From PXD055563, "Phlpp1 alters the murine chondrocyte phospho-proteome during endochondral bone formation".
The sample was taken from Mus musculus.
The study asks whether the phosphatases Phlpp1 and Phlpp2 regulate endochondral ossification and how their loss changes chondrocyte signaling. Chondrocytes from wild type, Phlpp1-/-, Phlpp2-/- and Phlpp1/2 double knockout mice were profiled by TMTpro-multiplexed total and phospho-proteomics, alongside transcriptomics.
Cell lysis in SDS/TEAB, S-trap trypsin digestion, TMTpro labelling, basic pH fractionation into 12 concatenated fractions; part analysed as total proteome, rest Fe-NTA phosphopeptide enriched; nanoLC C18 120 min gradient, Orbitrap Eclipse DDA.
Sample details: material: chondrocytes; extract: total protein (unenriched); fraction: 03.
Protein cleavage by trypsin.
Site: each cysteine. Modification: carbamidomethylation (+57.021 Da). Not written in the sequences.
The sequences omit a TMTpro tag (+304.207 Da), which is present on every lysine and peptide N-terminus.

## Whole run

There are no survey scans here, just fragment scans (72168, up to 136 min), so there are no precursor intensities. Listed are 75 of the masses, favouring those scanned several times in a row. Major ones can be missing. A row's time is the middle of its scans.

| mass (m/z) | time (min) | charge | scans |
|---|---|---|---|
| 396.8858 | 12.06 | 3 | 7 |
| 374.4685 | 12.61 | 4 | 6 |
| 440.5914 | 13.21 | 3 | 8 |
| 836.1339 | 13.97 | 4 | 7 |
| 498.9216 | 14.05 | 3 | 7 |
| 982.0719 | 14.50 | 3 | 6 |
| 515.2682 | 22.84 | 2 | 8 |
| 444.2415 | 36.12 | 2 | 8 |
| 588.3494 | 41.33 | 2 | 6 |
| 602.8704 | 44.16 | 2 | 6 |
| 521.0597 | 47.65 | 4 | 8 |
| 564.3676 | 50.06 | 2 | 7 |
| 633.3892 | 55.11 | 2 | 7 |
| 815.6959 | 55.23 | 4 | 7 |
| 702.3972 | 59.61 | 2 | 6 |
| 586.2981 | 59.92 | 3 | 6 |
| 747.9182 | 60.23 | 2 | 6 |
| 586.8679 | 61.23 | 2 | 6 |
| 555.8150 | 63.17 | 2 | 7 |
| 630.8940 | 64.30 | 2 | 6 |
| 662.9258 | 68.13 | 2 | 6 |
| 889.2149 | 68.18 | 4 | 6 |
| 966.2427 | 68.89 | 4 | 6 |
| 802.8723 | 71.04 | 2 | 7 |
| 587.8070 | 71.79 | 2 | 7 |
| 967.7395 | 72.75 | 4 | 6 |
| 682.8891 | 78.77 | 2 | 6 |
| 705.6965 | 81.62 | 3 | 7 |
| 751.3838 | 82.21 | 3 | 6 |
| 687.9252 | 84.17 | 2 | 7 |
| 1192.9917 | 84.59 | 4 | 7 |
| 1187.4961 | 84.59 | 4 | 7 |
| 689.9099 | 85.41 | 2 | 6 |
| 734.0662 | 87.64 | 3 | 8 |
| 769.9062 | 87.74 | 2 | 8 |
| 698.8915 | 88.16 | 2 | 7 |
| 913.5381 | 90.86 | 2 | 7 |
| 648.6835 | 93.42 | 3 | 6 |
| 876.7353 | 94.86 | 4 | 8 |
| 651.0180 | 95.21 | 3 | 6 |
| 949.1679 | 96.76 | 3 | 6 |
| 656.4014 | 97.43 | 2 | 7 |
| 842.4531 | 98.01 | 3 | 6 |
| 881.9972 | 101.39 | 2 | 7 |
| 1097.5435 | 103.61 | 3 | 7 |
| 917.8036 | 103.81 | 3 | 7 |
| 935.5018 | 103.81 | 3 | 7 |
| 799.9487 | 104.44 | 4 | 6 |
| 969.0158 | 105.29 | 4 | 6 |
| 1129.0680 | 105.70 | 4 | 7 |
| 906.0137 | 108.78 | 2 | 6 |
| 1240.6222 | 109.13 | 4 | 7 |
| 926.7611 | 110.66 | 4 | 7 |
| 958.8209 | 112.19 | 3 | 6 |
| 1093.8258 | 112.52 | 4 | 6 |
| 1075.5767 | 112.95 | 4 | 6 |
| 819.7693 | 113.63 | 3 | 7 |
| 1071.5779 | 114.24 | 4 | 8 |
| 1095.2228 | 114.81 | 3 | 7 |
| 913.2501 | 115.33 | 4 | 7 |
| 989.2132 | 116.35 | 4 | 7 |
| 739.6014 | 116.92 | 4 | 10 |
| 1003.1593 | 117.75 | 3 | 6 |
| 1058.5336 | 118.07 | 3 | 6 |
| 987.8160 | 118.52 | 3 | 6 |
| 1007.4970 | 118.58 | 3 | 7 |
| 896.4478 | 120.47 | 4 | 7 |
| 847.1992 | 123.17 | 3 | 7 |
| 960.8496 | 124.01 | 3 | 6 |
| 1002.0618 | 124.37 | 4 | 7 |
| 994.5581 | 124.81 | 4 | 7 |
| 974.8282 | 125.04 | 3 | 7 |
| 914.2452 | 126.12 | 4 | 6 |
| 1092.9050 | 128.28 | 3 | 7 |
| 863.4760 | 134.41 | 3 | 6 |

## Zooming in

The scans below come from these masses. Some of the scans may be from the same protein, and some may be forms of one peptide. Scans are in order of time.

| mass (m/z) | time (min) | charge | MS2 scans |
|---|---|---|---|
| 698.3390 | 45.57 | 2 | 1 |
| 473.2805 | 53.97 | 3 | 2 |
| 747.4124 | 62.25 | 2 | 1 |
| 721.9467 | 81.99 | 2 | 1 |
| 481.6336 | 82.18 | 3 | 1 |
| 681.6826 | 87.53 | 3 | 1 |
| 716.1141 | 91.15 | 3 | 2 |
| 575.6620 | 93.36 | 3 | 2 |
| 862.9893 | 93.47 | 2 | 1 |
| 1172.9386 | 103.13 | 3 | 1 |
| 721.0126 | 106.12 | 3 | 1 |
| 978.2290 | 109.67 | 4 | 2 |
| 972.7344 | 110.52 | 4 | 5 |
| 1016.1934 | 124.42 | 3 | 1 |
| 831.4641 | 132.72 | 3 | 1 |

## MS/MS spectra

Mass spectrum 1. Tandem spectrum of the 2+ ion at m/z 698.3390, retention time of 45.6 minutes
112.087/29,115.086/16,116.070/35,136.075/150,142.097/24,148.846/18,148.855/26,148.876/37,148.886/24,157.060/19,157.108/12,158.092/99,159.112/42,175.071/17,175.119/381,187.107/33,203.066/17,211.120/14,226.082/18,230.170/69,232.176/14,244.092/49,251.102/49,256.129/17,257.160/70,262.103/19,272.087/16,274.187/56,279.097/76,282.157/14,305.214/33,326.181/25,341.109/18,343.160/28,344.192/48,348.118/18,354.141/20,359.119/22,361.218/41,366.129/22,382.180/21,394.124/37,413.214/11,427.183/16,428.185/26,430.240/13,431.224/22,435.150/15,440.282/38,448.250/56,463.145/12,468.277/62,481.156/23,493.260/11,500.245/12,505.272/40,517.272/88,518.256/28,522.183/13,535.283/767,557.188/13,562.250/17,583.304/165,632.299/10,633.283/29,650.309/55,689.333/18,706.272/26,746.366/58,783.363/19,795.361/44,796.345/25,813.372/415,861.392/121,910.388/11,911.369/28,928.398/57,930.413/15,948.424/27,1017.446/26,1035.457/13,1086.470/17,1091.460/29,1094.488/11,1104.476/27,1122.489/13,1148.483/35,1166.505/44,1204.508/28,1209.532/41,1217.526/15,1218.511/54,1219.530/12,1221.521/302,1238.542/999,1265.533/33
Peptide call: YDYDSSSVR (prob. 99%)
Protein: Protein Niban 2 (Niban2, Q8R1F1)
Assignments: 112.09 imm(R-NH3) | 136.08 imm(Y) | 157.06 SS-H2O internal | 157.11 y_1-H2O | 158.09 y_1-NH3 | 159.11 SV-CO internal | 175.07 SS internal | 175.12 y_1 | 187.11 SV internal | 203.07 DS internal | 244.09 SSS-H2O internal | 251.10 DY-CO internal | 257.16 y_2-NH3 | 262.10 SSS internal | 274.19 y_2 | 279.10 DY internal | 305.21 cleaved tag | 344.19 y_3-NH3 | 348.12 YDS-H2O internal | 361.22 y_3 | 366.13 YDS internal | 394.12 DYD internal | 430.24 y_4-H2O | 431.22 y_4-NH3 | 440.28 a_1 | 448.25 y_4 | 468.28 b_1 | 481.16 DYDS internal | 517.27 y_5-H2O | 518.26 y_5-NH3 | 535.28 y_5 | 583.30 b_2 | 632.30 y_6-H2O | 633.28 y_6-NH3 | 650.31 y_6 | 689.33 precursor-H2O 2+ | 746.37 b_3 | 795.36 y_7-H2O | 796.35 y_7-NH3 | 813.37 y_7 | 861.39 b_4 | 910.39 y_8-H2O | 911.37 y_8-NH3 | 928.40 y_8 | 930.41 b_5-H2O | 948.42 b_5 | 1017.45 b_6-H2O | 1035.46 b_6 | 1094.49 a_7 | 1104.48 b_7-H2O | 1122.49 b_7

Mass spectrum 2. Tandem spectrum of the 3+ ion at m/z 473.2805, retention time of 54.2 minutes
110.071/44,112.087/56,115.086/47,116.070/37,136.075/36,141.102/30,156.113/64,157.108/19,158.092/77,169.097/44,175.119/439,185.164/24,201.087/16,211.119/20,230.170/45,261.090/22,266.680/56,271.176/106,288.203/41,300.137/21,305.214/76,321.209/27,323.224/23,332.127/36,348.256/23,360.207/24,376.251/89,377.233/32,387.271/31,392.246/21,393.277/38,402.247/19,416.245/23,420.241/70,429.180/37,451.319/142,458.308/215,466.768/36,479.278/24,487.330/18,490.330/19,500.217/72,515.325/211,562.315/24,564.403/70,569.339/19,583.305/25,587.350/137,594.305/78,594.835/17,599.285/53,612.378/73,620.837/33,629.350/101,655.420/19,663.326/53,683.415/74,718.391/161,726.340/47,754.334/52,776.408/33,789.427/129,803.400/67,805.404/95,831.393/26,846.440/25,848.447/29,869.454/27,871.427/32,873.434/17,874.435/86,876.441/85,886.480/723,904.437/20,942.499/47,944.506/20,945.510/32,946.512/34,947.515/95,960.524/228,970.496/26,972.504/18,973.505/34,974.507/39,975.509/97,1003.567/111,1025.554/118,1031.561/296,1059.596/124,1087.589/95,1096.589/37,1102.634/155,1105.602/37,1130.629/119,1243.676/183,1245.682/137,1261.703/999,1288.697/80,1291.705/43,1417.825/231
Peptide call: ARPAMEAVIR (prob. 99%)
Protein: Protein Niban 2 (Niban2, Q8R1F1)
Assignments: 112.09 imm(R-NH3) | 141.10 PA-CO internal | 157.11 y_1-H2O | 158.09 y_1-NH3 | 169.10 PA internal | 175.12 y_1 | 201.09 EA internal | 261.09 ME internal | 266.68 b_2 2+ | 271.18 y_2-NH3 | 288.20 y_2 | 300.14 PAM internal | 305.21 cleaved tag | 332.13 AME internal | 348.26 a_1 | 376.25 b_1 | 387.27 y_3 | 416.25 b_5 2+ | 429.18 PAME internal | 458.31 y_4 | 500.22 PAMEA internal | 515.33 b_2-NH3 | 569.34 y_5-H2O | 587.35 y_5 | 599.29 PAMEAV internal | 612.38 b_3-NH3 | 683.42 b_4-NH3 | 718.39 y_6 | 789.43 y_7 | 869.45 y_8-NH3 | 886.48 y_8 | 960.52 b_6 | 1003.57 a_7 | 1025.55 y_9-NH3 | 1031.56 b_7 | 1102.63 a_8 | 1130.63 b_8 | 1417.83 precursor

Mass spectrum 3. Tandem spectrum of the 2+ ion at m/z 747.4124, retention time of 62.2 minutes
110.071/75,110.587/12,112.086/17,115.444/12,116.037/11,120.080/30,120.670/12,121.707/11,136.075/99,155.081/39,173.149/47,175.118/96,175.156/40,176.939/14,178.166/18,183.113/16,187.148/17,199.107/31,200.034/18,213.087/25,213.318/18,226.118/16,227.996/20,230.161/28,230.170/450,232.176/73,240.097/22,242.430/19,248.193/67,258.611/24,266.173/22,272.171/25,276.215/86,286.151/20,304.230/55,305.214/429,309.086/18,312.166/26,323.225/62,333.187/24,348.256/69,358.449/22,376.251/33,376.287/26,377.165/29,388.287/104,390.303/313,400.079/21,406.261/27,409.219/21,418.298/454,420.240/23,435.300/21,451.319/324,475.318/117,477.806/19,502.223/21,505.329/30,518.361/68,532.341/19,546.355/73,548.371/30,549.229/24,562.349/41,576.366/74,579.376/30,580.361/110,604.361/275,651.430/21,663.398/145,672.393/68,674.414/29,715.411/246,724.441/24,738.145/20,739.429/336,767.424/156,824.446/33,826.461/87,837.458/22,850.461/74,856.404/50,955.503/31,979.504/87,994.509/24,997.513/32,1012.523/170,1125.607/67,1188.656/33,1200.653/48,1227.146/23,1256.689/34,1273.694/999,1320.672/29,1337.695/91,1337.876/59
Peptide call: LGEYM[Oxidation]EK (prob. 98%)
Protein: Protein Niban 2 (Niban2, Q8R1F1)
Assignments: 136.08 imm(Y) | 305.21 cleaved tag | 390.30 a_1 | 418.30 b_1 | 451.32 y_1 | 475.32 b_2 | 562.35 y_2-H2O | 576.37 a_3 | 580.36 y_2 | 604.36 b_3 | 663.40 y_3-CH4SO | 715.41 precursor-CH4SO 2+ | 739.43 a_4 | 767.42 b_4 | 826.46 y_4-CH4SO | 850.46 b_5-CH4SO | 955.50 y_5-CH4SO | 979.50 b_6-CH4SO | 1012.52 y_6-CH4SO

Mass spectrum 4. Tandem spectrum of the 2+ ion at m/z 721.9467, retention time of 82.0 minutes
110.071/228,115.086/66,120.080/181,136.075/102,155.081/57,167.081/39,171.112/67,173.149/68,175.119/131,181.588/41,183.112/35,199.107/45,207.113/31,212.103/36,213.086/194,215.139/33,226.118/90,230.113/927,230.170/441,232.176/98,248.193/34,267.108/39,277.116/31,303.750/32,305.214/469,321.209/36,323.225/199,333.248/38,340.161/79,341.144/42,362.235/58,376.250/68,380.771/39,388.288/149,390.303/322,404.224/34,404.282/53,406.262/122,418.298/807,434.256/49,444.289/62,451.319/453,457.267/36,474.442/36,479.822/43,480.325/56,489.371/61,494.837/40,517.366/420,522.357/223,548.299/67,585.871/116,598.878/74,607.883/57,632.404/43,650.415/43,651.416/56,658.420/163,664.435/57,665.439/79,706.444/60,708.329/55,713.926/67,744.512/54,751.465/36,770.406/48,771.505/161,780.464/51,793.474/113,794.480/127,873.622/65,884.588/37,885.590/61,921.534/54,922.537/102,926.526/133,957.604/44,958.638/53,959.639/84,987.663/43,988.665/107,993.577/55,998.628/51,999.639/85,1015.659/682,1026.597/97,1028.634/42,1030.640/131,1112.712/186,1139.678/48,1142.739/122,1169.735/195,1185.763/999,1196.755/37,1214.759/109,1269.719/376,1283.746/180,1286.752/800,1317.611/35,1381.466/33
Peptide call: LVFEQAK (prob. 98%)
Protein: Protein Niban 2 (Niban2, Q8R1F1)
Assignments: 120.08 imm(F) | 305.21 cleaved tag | 390.30 a_1 | 418.30 b_1 | 451.32 y_1 | 489.37 a_2 | 517.37 b_2 | 522.36 y_2 | 632.40 y_3-H2O | 650.42 y_3 | 664.44 b_3 | 793.47 b_4 | 921.53 b_5 | 926.53 y_5

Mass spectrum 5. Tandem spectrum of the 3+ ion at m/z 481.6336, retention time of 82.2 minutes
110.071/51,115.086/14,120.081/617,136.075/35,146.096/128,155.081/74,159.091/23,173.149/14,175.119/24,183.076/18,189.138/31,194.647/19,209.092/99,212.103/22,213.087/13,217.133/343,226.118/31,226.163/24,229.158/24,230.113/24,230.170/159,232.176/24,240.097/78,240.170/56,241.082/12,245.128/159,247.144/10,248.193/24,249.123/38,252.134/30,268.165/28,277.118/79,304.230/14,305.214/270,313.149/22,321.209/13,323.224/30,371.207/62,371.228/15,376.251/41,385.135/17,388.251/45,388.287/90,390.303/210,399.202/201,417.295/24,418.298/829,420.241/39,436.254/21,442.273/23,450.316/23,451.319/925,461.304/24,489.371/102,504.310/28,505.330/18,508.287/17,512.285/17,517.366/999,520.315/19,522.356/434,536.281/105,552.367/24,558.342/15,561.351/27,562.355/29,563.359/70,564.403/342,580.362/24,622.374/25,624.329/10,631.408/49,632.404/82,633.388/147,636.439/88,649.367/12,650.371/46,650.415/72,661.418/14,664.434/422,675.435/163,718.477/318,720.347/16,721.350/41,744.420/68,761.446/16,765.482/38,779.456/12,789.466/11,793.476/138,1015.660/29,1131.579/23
The same neutral mass as scan 4, in a different charge state and at about the same time. Recurring here: scan 4's b_1, b_2, b_3, b_4, y_1, y_2 and y_3.
Peptide call: LVFEQAK (prob. 99%)
Protein: Protein Niban 2 (Niban2, Q8R1F1)
Assignments: 120.08 imm(F) | 226.16 y_1 2+ | 247.14 VF internal | 249.12 FE-CO internal | 277.12 FE internal | 305.21 cleaved tag | 390.30 a_1 | 418.30 b_1 | 451.32 y_1 | 489.37 a_2 | 505.33 y_2-NH3 | 517.37 b_2 | 522.36 y_2 | 632.40 y_3-H2O | 633.39 y_3-NH3 | 636.44 a_3 | 650.42 y_3 | 664.43 b_3 | 761.45 y_4-H2O | 765.48 a_4 | 779.46 y_4 | 793.48 b_4

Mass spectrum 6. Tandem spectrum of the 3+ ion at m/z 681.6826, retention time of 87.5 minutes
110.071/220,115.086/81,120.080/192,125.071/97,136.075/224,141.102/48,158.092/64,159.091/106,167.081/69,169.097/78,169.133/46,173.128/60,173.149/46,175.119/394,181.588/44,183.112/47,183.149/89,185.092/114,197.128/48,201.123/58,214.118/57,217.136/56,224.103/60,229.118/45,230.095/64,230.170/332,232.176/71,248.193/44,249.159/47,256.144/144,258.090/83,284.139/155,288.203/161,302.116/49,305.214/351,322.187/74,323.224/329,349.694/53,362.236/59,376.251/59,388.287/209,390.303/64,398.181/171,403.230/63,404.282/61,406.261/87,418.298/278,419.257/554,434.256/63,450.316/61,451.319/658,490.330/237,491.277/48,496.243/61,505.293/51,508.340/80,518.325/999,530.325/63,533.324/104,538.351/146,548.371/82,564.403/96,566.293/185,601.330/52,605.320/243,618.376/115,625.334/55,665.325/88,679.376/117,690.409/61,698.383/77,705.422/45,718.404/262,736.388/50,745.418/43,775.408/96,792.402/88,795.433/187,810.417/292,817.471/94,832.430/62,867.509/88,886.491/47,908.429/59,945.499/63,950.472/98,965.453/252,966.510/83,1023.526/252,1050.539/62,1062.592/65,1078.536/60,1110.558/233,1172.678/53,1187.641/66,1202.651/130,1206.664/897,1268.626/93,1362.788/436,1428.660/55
Peptide call: NVPCGTSGGVMIYIDR (prob. 99%)
Protein: Erlin-1 (Erlin1, Q91X78)
Assignments: 136.08 imm(Y) | 158.09 y_1-NH3 | 175.12 y_1 | 214.12 GGV internal | 305.21 cleaved tag | 403.23 y_3 | 419.26 b_1 | 490.33 a_2 | 518.33 b_2 | 566.29 y_4 | 679.38 y_5 | 775.41 b_4 | 792.40 y_6-H2O | 810.42 y_6 | 832.43 b_5 | 966.51 y_8 | 1023.53 y_9 | 1110.56 y_10 | 1268.63 y_12 | 1428.66 y_13

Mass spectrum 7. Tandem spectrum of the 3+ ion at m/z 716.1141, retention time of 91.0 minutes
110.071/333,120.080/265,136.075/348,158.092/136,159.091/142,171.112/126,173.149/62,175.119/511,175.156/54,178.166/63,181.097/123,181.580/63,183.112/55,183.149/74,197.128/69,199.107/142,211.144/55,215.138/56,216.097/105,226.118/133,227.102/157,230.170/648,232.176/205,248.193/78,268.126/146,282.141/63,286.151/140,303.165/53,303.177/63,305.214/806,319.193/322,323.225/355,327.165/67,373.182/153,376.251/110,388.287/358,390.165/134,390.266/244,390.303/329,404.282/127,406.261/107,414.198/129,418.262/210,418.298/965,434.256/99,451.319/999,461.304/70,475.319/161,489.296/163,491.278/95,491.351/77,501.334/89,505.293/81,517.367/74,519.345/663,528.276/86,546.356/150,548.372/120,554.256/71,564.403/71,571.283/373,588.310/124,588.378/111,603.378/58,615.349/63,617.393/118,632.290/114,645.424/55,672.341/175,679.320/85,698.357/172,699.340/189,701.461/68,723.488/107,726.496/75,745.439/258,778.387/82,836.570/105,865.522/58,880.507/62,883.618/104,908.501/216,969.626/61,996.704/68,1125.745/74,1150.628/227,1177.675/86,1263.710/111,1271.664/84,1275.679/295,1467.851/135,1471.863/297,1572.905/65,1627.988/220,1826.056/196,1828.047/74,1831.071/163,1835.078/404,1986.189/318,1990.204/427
Peptide call: LTPEYLELKK (prob. 99%)
Protein: Erlin-1 (Erlin1, Q91X78)
Assignments: 136.08 imm(Y) | 305.21 cleaved tag | 390.17 PEY internal | 390.30 a_1 | 418.30 b_1 | 451.32 y_1 | 491.35 a_2 | 501.33 b_2-H2O | 519.35 b_2 | 632.29 PEYLE internal | 745.44 b_4 | 880.51 a_5 | 883.62 y_2 | 908.50 b_5 | 996.70 y_3 | 1125.75 y_4 | 1150.63 b_7 | 1263.71 b_8 | 1627.99 y_8

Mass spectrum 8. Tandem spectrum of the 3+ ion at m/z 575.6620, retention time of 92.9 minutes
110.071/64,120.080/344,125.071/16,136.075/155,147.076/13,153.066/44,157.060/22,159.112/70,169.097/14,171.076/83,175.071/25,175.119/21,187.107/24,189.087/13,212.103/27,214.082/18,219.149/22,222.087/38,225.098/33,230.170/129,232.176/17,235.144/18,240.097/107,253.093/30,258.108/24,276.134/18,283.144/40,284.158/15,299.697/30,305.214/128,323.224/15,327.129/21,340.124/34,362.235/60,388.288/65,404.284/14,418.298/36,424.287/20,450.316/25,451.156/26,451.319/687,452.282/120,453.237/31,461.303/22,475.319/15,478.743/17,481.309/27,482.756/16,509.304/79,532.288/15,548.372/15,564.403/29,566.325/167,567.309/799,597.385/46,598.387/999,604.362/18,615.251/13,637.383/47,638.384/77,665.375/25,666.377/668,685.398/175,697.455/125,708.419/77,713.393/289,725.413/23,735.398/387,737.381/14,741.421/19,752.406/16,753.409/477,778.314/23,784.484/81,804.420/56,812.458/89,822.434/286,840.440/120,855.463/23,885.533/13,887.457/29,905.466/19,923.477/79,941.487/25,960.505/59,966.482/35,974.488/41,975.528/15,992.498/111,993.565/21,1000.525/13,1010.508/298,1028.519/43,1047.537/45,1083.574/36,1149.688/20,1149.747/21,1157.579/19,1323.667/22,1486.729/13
Peptide call: FDVSSTSVFK (prob. 99%)
Protein: Protein Niban 2 (Niban2, Q8R1F1)
Assignments: 120.08 imm(F) | 147.08 SS-CO internal | 157.06 SS-H2O internal | 159.11 VS-CO internal | 169.10 VS-H2O internal | 171.08 ST-H2O internal | 175.07 SS internal | 187.11 VS internal | 189.09 ST internal | 299.70 y_2 2+ | 305.21 cleaved tag | 424.29 a_1 | 451.32 y_1 | 452.28 b_1 | 567.31 b_2 | 598.39 y_2 | 638.38 a_3 | 666.38 b_3 | 697.46 y_3 | 725.41 a_4 | 735.40 b_4-H2O | 753.41 b_4 | 784.48 y_4 | 822.43 b_5-H2O | 840.44 b_5 | 885.53 y_5 | 923.48 b_6-H2O | 941.49 b_6 | 1000.53 a_7 | 1010.51 b_7-H2O | 1028.52 b_7

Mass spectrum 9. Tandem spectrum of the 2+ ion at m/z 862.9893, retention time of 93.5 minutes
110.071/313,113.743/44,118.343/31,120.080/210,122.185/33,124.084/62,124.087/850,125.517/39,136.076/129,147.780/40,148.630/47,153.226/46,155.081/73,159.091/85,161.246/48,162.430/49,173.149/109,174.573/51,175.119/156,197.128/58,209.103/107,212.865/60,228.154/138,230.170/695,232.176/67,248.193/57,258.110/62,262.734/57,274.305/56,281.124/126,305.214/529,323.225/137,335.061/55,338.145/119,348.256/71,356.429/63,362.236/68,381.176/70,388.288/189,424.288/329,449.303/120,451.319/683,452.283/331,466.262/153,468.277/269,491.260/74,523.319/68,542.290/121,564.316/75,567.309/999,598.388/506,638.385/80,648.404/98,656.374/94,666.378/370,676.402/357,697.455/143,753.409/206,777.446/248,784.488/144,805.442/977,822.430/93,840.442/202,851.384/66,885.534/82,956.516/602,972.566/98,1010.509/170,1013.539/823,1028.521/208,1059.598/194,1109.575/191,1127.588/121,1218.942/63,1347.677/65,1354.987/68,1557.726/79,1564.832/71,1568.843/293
The same neutral mass as scan 8, at another charge. Recurring here: scan 8's b_4, b_5, b_7, y_1, y_2, y_3, y_4 and y_5.
Peptide call: FDVSSTSVFK (prob. 99%)
Protein: Protein Niban 2 (Niban2, Q8R1F1)
Assignments: 120.08 imm(F) | 305.21 cleaved tag | 424.29 a_1 | 451.32 y_1 | 452.28 b_1 | 567.31 b_2 | 598.39 y_2 | 638.39 a_3 | 666.38 b_3 | 697.46 y_3 | 753.41 b_4 | 784.49 y_4 | 822.43 b_5-H2O | 840.44 b_5 | 885.53 y_5 | 972.57 y_6 | 1010.51 b_7-H2O | 1028.52 b_7 | 1059.60 y_7 | 1109.58 b_8-H2O | 1127.59 b_8

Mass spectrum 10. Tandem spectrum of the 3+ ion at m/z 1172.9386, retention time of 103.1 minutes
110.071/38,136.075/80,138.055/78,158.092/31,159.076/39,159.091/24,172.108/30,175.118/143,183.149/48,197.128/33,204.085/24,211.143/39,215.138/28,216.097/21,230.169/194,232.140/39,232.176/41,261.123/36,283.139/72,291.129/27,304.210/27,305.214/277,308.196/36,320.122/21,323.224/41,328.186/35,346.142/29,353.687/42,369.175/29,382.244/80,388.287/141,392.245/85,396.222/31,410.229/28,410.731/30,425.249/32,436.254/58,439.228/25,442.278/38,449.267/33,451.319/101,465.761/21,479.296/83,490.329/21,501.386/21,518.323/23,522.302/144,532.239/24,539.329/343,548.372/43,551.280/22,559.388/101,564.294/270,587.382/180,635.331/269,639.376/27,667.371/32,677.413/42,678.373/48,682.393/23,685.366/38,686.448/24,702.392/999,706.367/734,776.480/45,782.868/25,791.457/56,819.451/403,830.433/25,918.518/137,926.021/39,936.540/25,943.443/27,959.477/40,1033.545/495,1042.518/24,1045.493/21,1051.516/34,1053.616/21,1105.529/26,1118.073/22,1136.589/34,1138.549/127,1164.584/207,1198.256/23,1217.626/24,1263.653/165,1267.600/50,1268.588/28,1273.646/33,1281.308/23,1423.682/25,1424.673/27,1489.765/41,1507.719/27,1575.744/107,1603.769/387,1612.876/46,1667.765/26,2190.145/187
Peptide call: unknown

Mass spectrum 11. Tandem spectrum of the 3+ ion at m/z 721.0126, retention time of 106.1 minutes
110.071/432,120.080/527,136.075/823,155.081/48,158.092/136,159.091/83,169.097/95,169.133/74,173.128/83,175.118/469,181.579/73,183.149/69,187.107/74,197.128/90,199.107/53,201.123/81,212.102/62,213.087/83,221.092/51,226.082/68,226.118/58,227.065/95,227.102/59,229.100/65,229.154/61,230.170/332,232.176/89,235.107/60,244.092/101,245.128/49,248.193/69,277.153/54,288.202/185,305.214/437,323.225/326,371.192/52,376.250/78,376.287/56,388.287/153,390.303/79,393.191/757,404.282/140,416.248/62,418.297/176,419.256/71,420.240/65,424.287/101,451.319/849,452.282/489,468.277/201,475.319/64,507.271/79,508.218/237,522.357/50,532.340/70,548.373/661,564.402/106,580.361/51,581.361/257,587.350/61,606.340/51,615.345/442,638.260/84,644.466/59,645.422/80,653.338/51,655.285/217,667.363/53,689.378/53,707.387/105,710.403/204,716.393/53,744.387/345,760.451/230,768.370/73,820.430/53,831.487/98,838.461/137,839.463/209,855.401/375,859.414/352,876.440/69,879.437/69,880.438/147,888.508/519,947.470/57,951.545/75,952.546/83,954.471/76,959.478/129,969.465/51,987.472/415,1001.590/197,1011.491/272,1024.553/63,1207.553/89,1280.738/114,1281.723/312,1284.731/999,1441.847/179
Peptide call: FYEDQYGVSLFN[Deamidated]SMR (prob. 99%)
Protein: Protein Niban 2 (Niban2, Q8R1F1)
Assignments: 120.08 imm(F) | 136.08 imm(Y) | 158.09 y_1-NH3 | 175.12 y_1 | 305.21 cleaved tag | 393.19 y_3 | 424.29 a_1 | 452.28 b_1 | 508.22 y_4 | 587.35 a_2 | 615.35 b_2 | 638.26 y_5-NH3 | 655.29 y_5 | 716.39 a_3 | 744.39 b_3 | 768.37 y_6 | 855.40 y_7 | 859.41 b_4 | 954.47 y_8 | 959.48 a_5 | 969.47 b_5-H2O | 987.47 b_5 | 1011.49 y_9 | 1207.55 b_7

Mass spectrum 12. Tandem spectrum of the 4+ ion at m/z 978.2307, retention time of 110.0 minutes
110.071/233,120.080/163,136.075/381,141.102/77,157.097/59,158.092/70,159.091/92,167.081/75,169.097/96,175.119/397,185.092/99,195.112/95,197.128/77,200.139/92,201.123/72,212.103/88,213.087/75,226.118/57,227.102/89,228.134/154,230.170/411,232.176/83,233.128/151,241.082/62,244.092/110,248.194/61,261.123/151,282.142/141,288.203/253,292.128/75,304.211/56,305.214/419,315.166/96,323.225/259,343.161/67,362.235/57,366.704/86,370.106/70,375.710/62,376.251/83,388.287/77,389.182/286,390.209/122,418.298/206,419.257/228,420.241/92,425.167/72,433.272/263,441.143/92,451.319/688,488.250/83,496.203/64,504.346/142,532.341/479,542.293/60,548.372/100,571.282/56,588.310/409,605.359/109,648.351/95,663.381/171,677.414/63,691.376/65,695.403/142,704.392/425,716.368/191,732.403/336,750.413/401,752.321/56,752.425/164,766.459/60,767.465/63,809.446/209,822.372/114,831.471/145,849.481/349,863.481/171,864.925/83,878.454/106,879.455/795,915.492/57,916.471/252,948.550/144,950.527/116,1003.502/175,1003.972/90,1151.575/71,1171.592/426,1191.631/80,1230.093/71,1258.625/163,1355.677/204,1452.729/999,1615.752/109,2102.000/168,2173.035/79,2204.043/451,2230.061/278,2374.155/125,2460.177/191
Peptide call: no reliable match

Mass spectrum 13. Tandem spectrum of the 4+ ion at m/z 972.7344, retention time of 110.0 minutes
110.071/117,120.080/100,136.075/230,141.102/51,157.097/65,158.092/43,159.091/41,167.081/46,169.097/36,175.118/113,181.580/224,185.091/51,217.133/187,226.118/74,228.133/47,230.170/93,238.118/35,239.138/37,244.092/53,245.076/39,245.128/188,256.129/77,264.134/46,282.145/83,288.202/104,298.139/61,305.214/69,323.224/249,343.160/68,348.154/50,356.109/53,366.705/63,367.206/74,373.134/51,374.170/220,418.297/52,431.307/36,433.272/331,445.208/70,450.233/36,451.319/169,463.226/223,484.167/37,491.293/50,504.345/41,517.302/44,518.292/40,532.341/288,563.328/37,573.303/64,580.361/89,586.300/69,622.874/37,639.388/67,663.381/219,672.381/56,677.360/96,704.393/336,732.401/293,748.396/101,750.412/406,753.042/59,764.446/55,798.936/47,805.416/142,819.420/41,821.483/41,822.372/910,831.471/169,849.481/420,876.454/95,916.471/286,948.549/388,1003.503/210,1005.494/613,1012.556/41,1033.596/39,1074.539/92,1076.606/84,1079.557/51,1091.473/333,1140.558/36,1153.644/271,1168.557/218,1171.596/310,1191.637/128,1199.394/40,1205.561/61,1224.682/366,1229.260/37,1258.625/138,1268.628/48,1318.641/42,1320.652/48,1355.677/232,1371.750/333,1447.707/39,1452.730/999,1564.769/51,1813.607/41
Peptide call: QVMSVVQDEESGLPFEAGVEPPSPASPDSVTELR (prob. 99%)
Protein: Protein Niban 2 (Niban2, Q8R1F1)
Assignments: 120.08 imm(F) | 141.10 PA-CO internal | 157.10 GV internal | 158.09 y_1-NH3 | 167.08 PS-H2O internal | 169.10 PA internal | 175.12 y_1 | 185.09 PS internal | 217.13 PF-CO internal | 228.13 VQ internal | 238.12 SPA-H2O internal | 244.09 QD internal | 245.08 DE internal | 245.13 PF internal | 256.13 SPA internal | 264.13 PPS-H2O internal | 282.15 PPS internal | 288.20 y_2 | 305.21 cleaved tag | 343.16 VQD internal | 348.15 FEA internal | 373.13 QDE internal | 374.17 PFE internal | 433.27 b_1 | 445.21 PFEA internal | 450.23 PPSPA internal | 504.35 a_2 | 518.29 y_4 | 532.34 b_2 | 586.30 y_11 2+ | 663.38 b_3 | 704.39 y_6 | 732.40 b_4-H2O | 750.41 b_4 | 819.42 y_7 | 821.48 a_5 | 831.47 b_5-H2O | 849.48 b_5 | 916.47 y_8 | 948.55 b_6 | 1003.50 y_9 | 1074.54 y_10 | 1076.61 b_7 | 1171.60 y_11 | 1191.64 b_8 | 1258.63 y_12 | 1355.68 y_13 | 1452.73 y_14
Likely co-fragmented peptide: WGEAGAEYVVESTGVFTTM[Oxidation]EK, 3+, precursor 972.49. Ions: 451.32 y_1 | 580.36 y_2 | 677.36 b_3 | 748.40 b_4 | 805.42 b_5 | 876.45 b_6 | 1005.49 b_7 | 1168.56 b_8

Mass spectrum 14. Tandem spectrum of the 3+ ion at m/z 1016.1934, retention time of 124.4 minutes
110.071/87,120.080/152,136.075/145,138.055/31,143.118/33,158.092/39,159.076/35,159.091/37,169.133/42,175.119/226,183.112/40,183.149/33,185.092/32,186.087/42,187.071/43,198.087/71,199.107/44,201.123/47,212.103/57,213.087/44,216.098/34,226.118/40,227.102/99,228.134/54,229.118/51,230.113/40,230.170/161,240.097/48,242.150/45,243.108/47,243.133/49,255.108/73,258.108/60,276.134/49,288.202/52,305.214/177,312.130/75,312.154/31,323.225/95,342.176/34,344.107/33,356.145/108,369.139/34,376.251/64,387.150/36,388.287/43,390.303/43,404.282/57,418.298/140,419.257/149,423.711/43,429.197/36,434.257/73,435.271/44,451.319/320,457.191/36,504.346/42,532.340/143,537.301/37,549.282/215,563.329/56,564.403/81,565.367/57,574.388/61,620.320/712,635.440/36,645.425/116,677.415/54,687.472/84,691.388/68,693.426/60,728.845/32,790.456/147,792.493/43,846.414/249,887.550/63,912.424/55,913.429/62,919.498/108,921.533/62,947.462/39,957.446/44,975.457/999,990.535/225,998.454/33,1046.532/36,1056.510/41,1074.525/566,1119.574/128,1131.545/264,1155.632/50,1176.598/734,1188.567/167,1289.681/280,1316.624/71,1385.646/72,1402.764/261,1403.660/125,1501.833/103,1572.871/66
Peptide call: EDAPEEVGGQSAAVLLGEAEVQQFLR (prob. 99%)
Protein: Transmembrane and coiled-coil domain-containing protein 6 (Tmco6, Q8BQX5)
Assignments: 120.08 imm(F) | 158.09 y_1-NH3 | 159.08 SA internal | 175.12 y_1 | 186.09 GQ internal | 187.07 DA internal | 198.09 QS-H2O internal | 199.11 PE-CO internal | 201.12 EV-CO internal | 212.10 SAA-H2O internal | 216.10 QS internal | 227.10 PE internal | 228.13 VQ internal | 229.12 EV internal | 230.11 SAA internal | 240.10 GEA-H2O internal | 242.15 AAV internal | 243.11 GGQ internal | 258.11 GEA internal | 276.13 QF internal | 288.20 y_2 | 305.21 cleaved tag | 342.18 VGGQ internal | 356.15 PEE internal | 387.15 GEAE internal | 429.20 EAEV internal | 434.26 b_1 | 435.27 y_3 | 549.28 b_2 | 563.33 y_4 | 620.32 b_3 | 691.39 y_5 | 790.46 y_6 | 846.41 b_5 | 919.50 y_7 | 947.46 a_6 | 957.45 b_6-H2O | 975.46 b_6 | 990.54 y_8 | 1046.53 a_7 | 1056.51 b_7-H2O | 1074.53 b_7 | 1119.57 y_9 | 1131.55 b_8 | 1176.60 y_10 | 1188.57 b_9 | 1289.68 y_11 | 1316.62 b_10 | 1385.65 b_11-H2O | 1402.76 y_12 | 1403.66 b_11 | 1501.83 y_13 | 1572.87 y_14

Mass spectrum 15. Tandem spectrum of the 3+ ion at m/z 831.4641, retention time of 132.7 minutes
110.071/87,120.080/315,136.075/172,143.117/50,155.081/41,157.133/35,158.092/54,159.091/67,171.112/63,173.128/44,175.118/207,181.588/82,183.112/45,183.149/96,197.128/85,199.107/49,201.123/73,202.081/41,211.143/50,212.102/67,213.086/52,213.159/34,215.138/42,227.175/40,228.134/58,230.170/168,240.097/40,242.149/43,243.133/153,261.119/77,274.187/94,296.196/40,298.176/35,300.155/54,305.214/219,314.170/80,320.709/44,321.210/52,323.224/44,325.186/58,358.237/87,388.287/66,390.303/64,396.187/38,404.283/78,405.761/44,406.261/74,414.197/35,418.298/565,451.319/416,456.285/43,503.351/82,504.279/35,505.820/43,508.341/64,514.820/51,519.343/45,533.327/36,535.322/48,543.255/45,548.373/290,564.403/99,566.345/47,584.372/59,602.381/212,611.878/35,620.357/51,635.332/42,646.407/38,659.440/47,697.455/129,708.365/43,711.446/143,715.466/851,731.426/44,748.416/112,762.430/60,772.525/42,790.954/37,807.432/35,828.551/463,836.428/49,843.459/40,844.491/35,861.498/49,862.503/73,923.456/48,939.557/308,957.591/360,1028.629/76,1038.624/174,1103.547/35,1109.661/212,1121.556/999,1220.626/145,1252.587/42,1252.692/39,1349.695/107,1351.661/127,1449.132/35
Peptide call: IPSILEALMVPTSQGFTEVR (prob. 99%)
Protein: Protein Niban 2 (Niban2, Q8R1F1)
Assignments: 120.08 imm(F) | 158.09 y_1-NH3 | 171.11 PT-CO internal | 173.13 SI-CO internal | 175.12 y_1 | 183.11 SI-H2O internal | 197.13 VP internal | 199.11 PT internal | 201.12 SI internal | 215.14 LE-CO internal | 227.18 IL internal | 243.13 LE internal | 274.19 y_2 | 298.18 PSI internal | 305.21 cleaved tag | 314.17 LEA internal | 390.30 a_1 | 414.20 PTSQ internal | 418.30 b_1 | 504.28 y_4 | 584.37 b_3-H2O | 602.38 b_3 | 697.46 b_4-H2O | 708.37 y_6 | 715.47 b_4 | 828.55 b_5 | 836.43 y_7 | 923.46 y_8 | 957.59 b_6 | 1028.63 b_7 | 1103.55 y_10-H2O | 1121.56 y_10 | 1220.63 y_11 | 1351.66 y_12

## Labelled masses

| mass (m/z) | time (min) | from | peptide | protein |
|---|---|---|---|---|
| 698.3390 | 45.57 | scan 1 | YDYDSSSVR | Niban2 |
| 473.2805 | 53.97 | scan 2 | ARPAMEAVIR | Niban2 |
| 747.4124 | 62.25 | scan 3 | LGEYM[Oxidation]EK | Niban2 |
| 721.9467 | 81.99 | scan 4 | LVFEQAK | Niban2 |
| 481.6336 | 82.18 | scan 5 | LVFEQAK | Niban2 |
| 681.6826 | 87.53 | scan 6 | NVPCGTSGGVMIYIDR | Erlin1 |
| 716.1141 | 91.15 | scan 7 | LTPEYLELKK | Erlin1 |
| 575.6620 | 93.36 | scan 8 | FDVSSTSVFK | Niban2 |
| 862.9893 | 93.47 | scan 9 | FDVSSTSVFK | Niban2 |
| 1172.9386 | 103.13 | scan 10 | not assigned | - |
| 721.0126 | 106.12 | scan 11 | FYEDQYGVSLFN[Deamidated]SMR | Niban2 |
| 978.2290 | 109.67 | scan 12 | not assigned | - |
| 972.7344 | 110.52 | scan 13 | QVMSVVQDEESGLPFEAGVEPPSPASPDSVTELR | Niban2 |
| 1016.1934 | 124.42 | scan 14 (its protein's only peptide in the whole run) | EDAPEEVGGQSAAVLLGEAEVQQFLR | Tmco6 (rests on one peptide) |
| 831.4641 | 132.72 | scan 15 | IPSILEALMVPTSQGFTEVR | Niban2 |

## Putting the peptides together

- Scans 1, 2, 3, 4, 5, 8, 9, 11, 13 and 15: 8 peptides of Protein Niban 2 (Niban2, Q8R1F1). These scans cover residues 31-45, 278-284, 297-306, 343-362, 385-391, 421-430, 480-488 and 625-658 of its 749 residues.
- Scans 6 and 7: 2 peptides of Erlin-1 (Erlin1, Q91X78). These scans cover residues 75-90 and 278-287 of its 348 residues.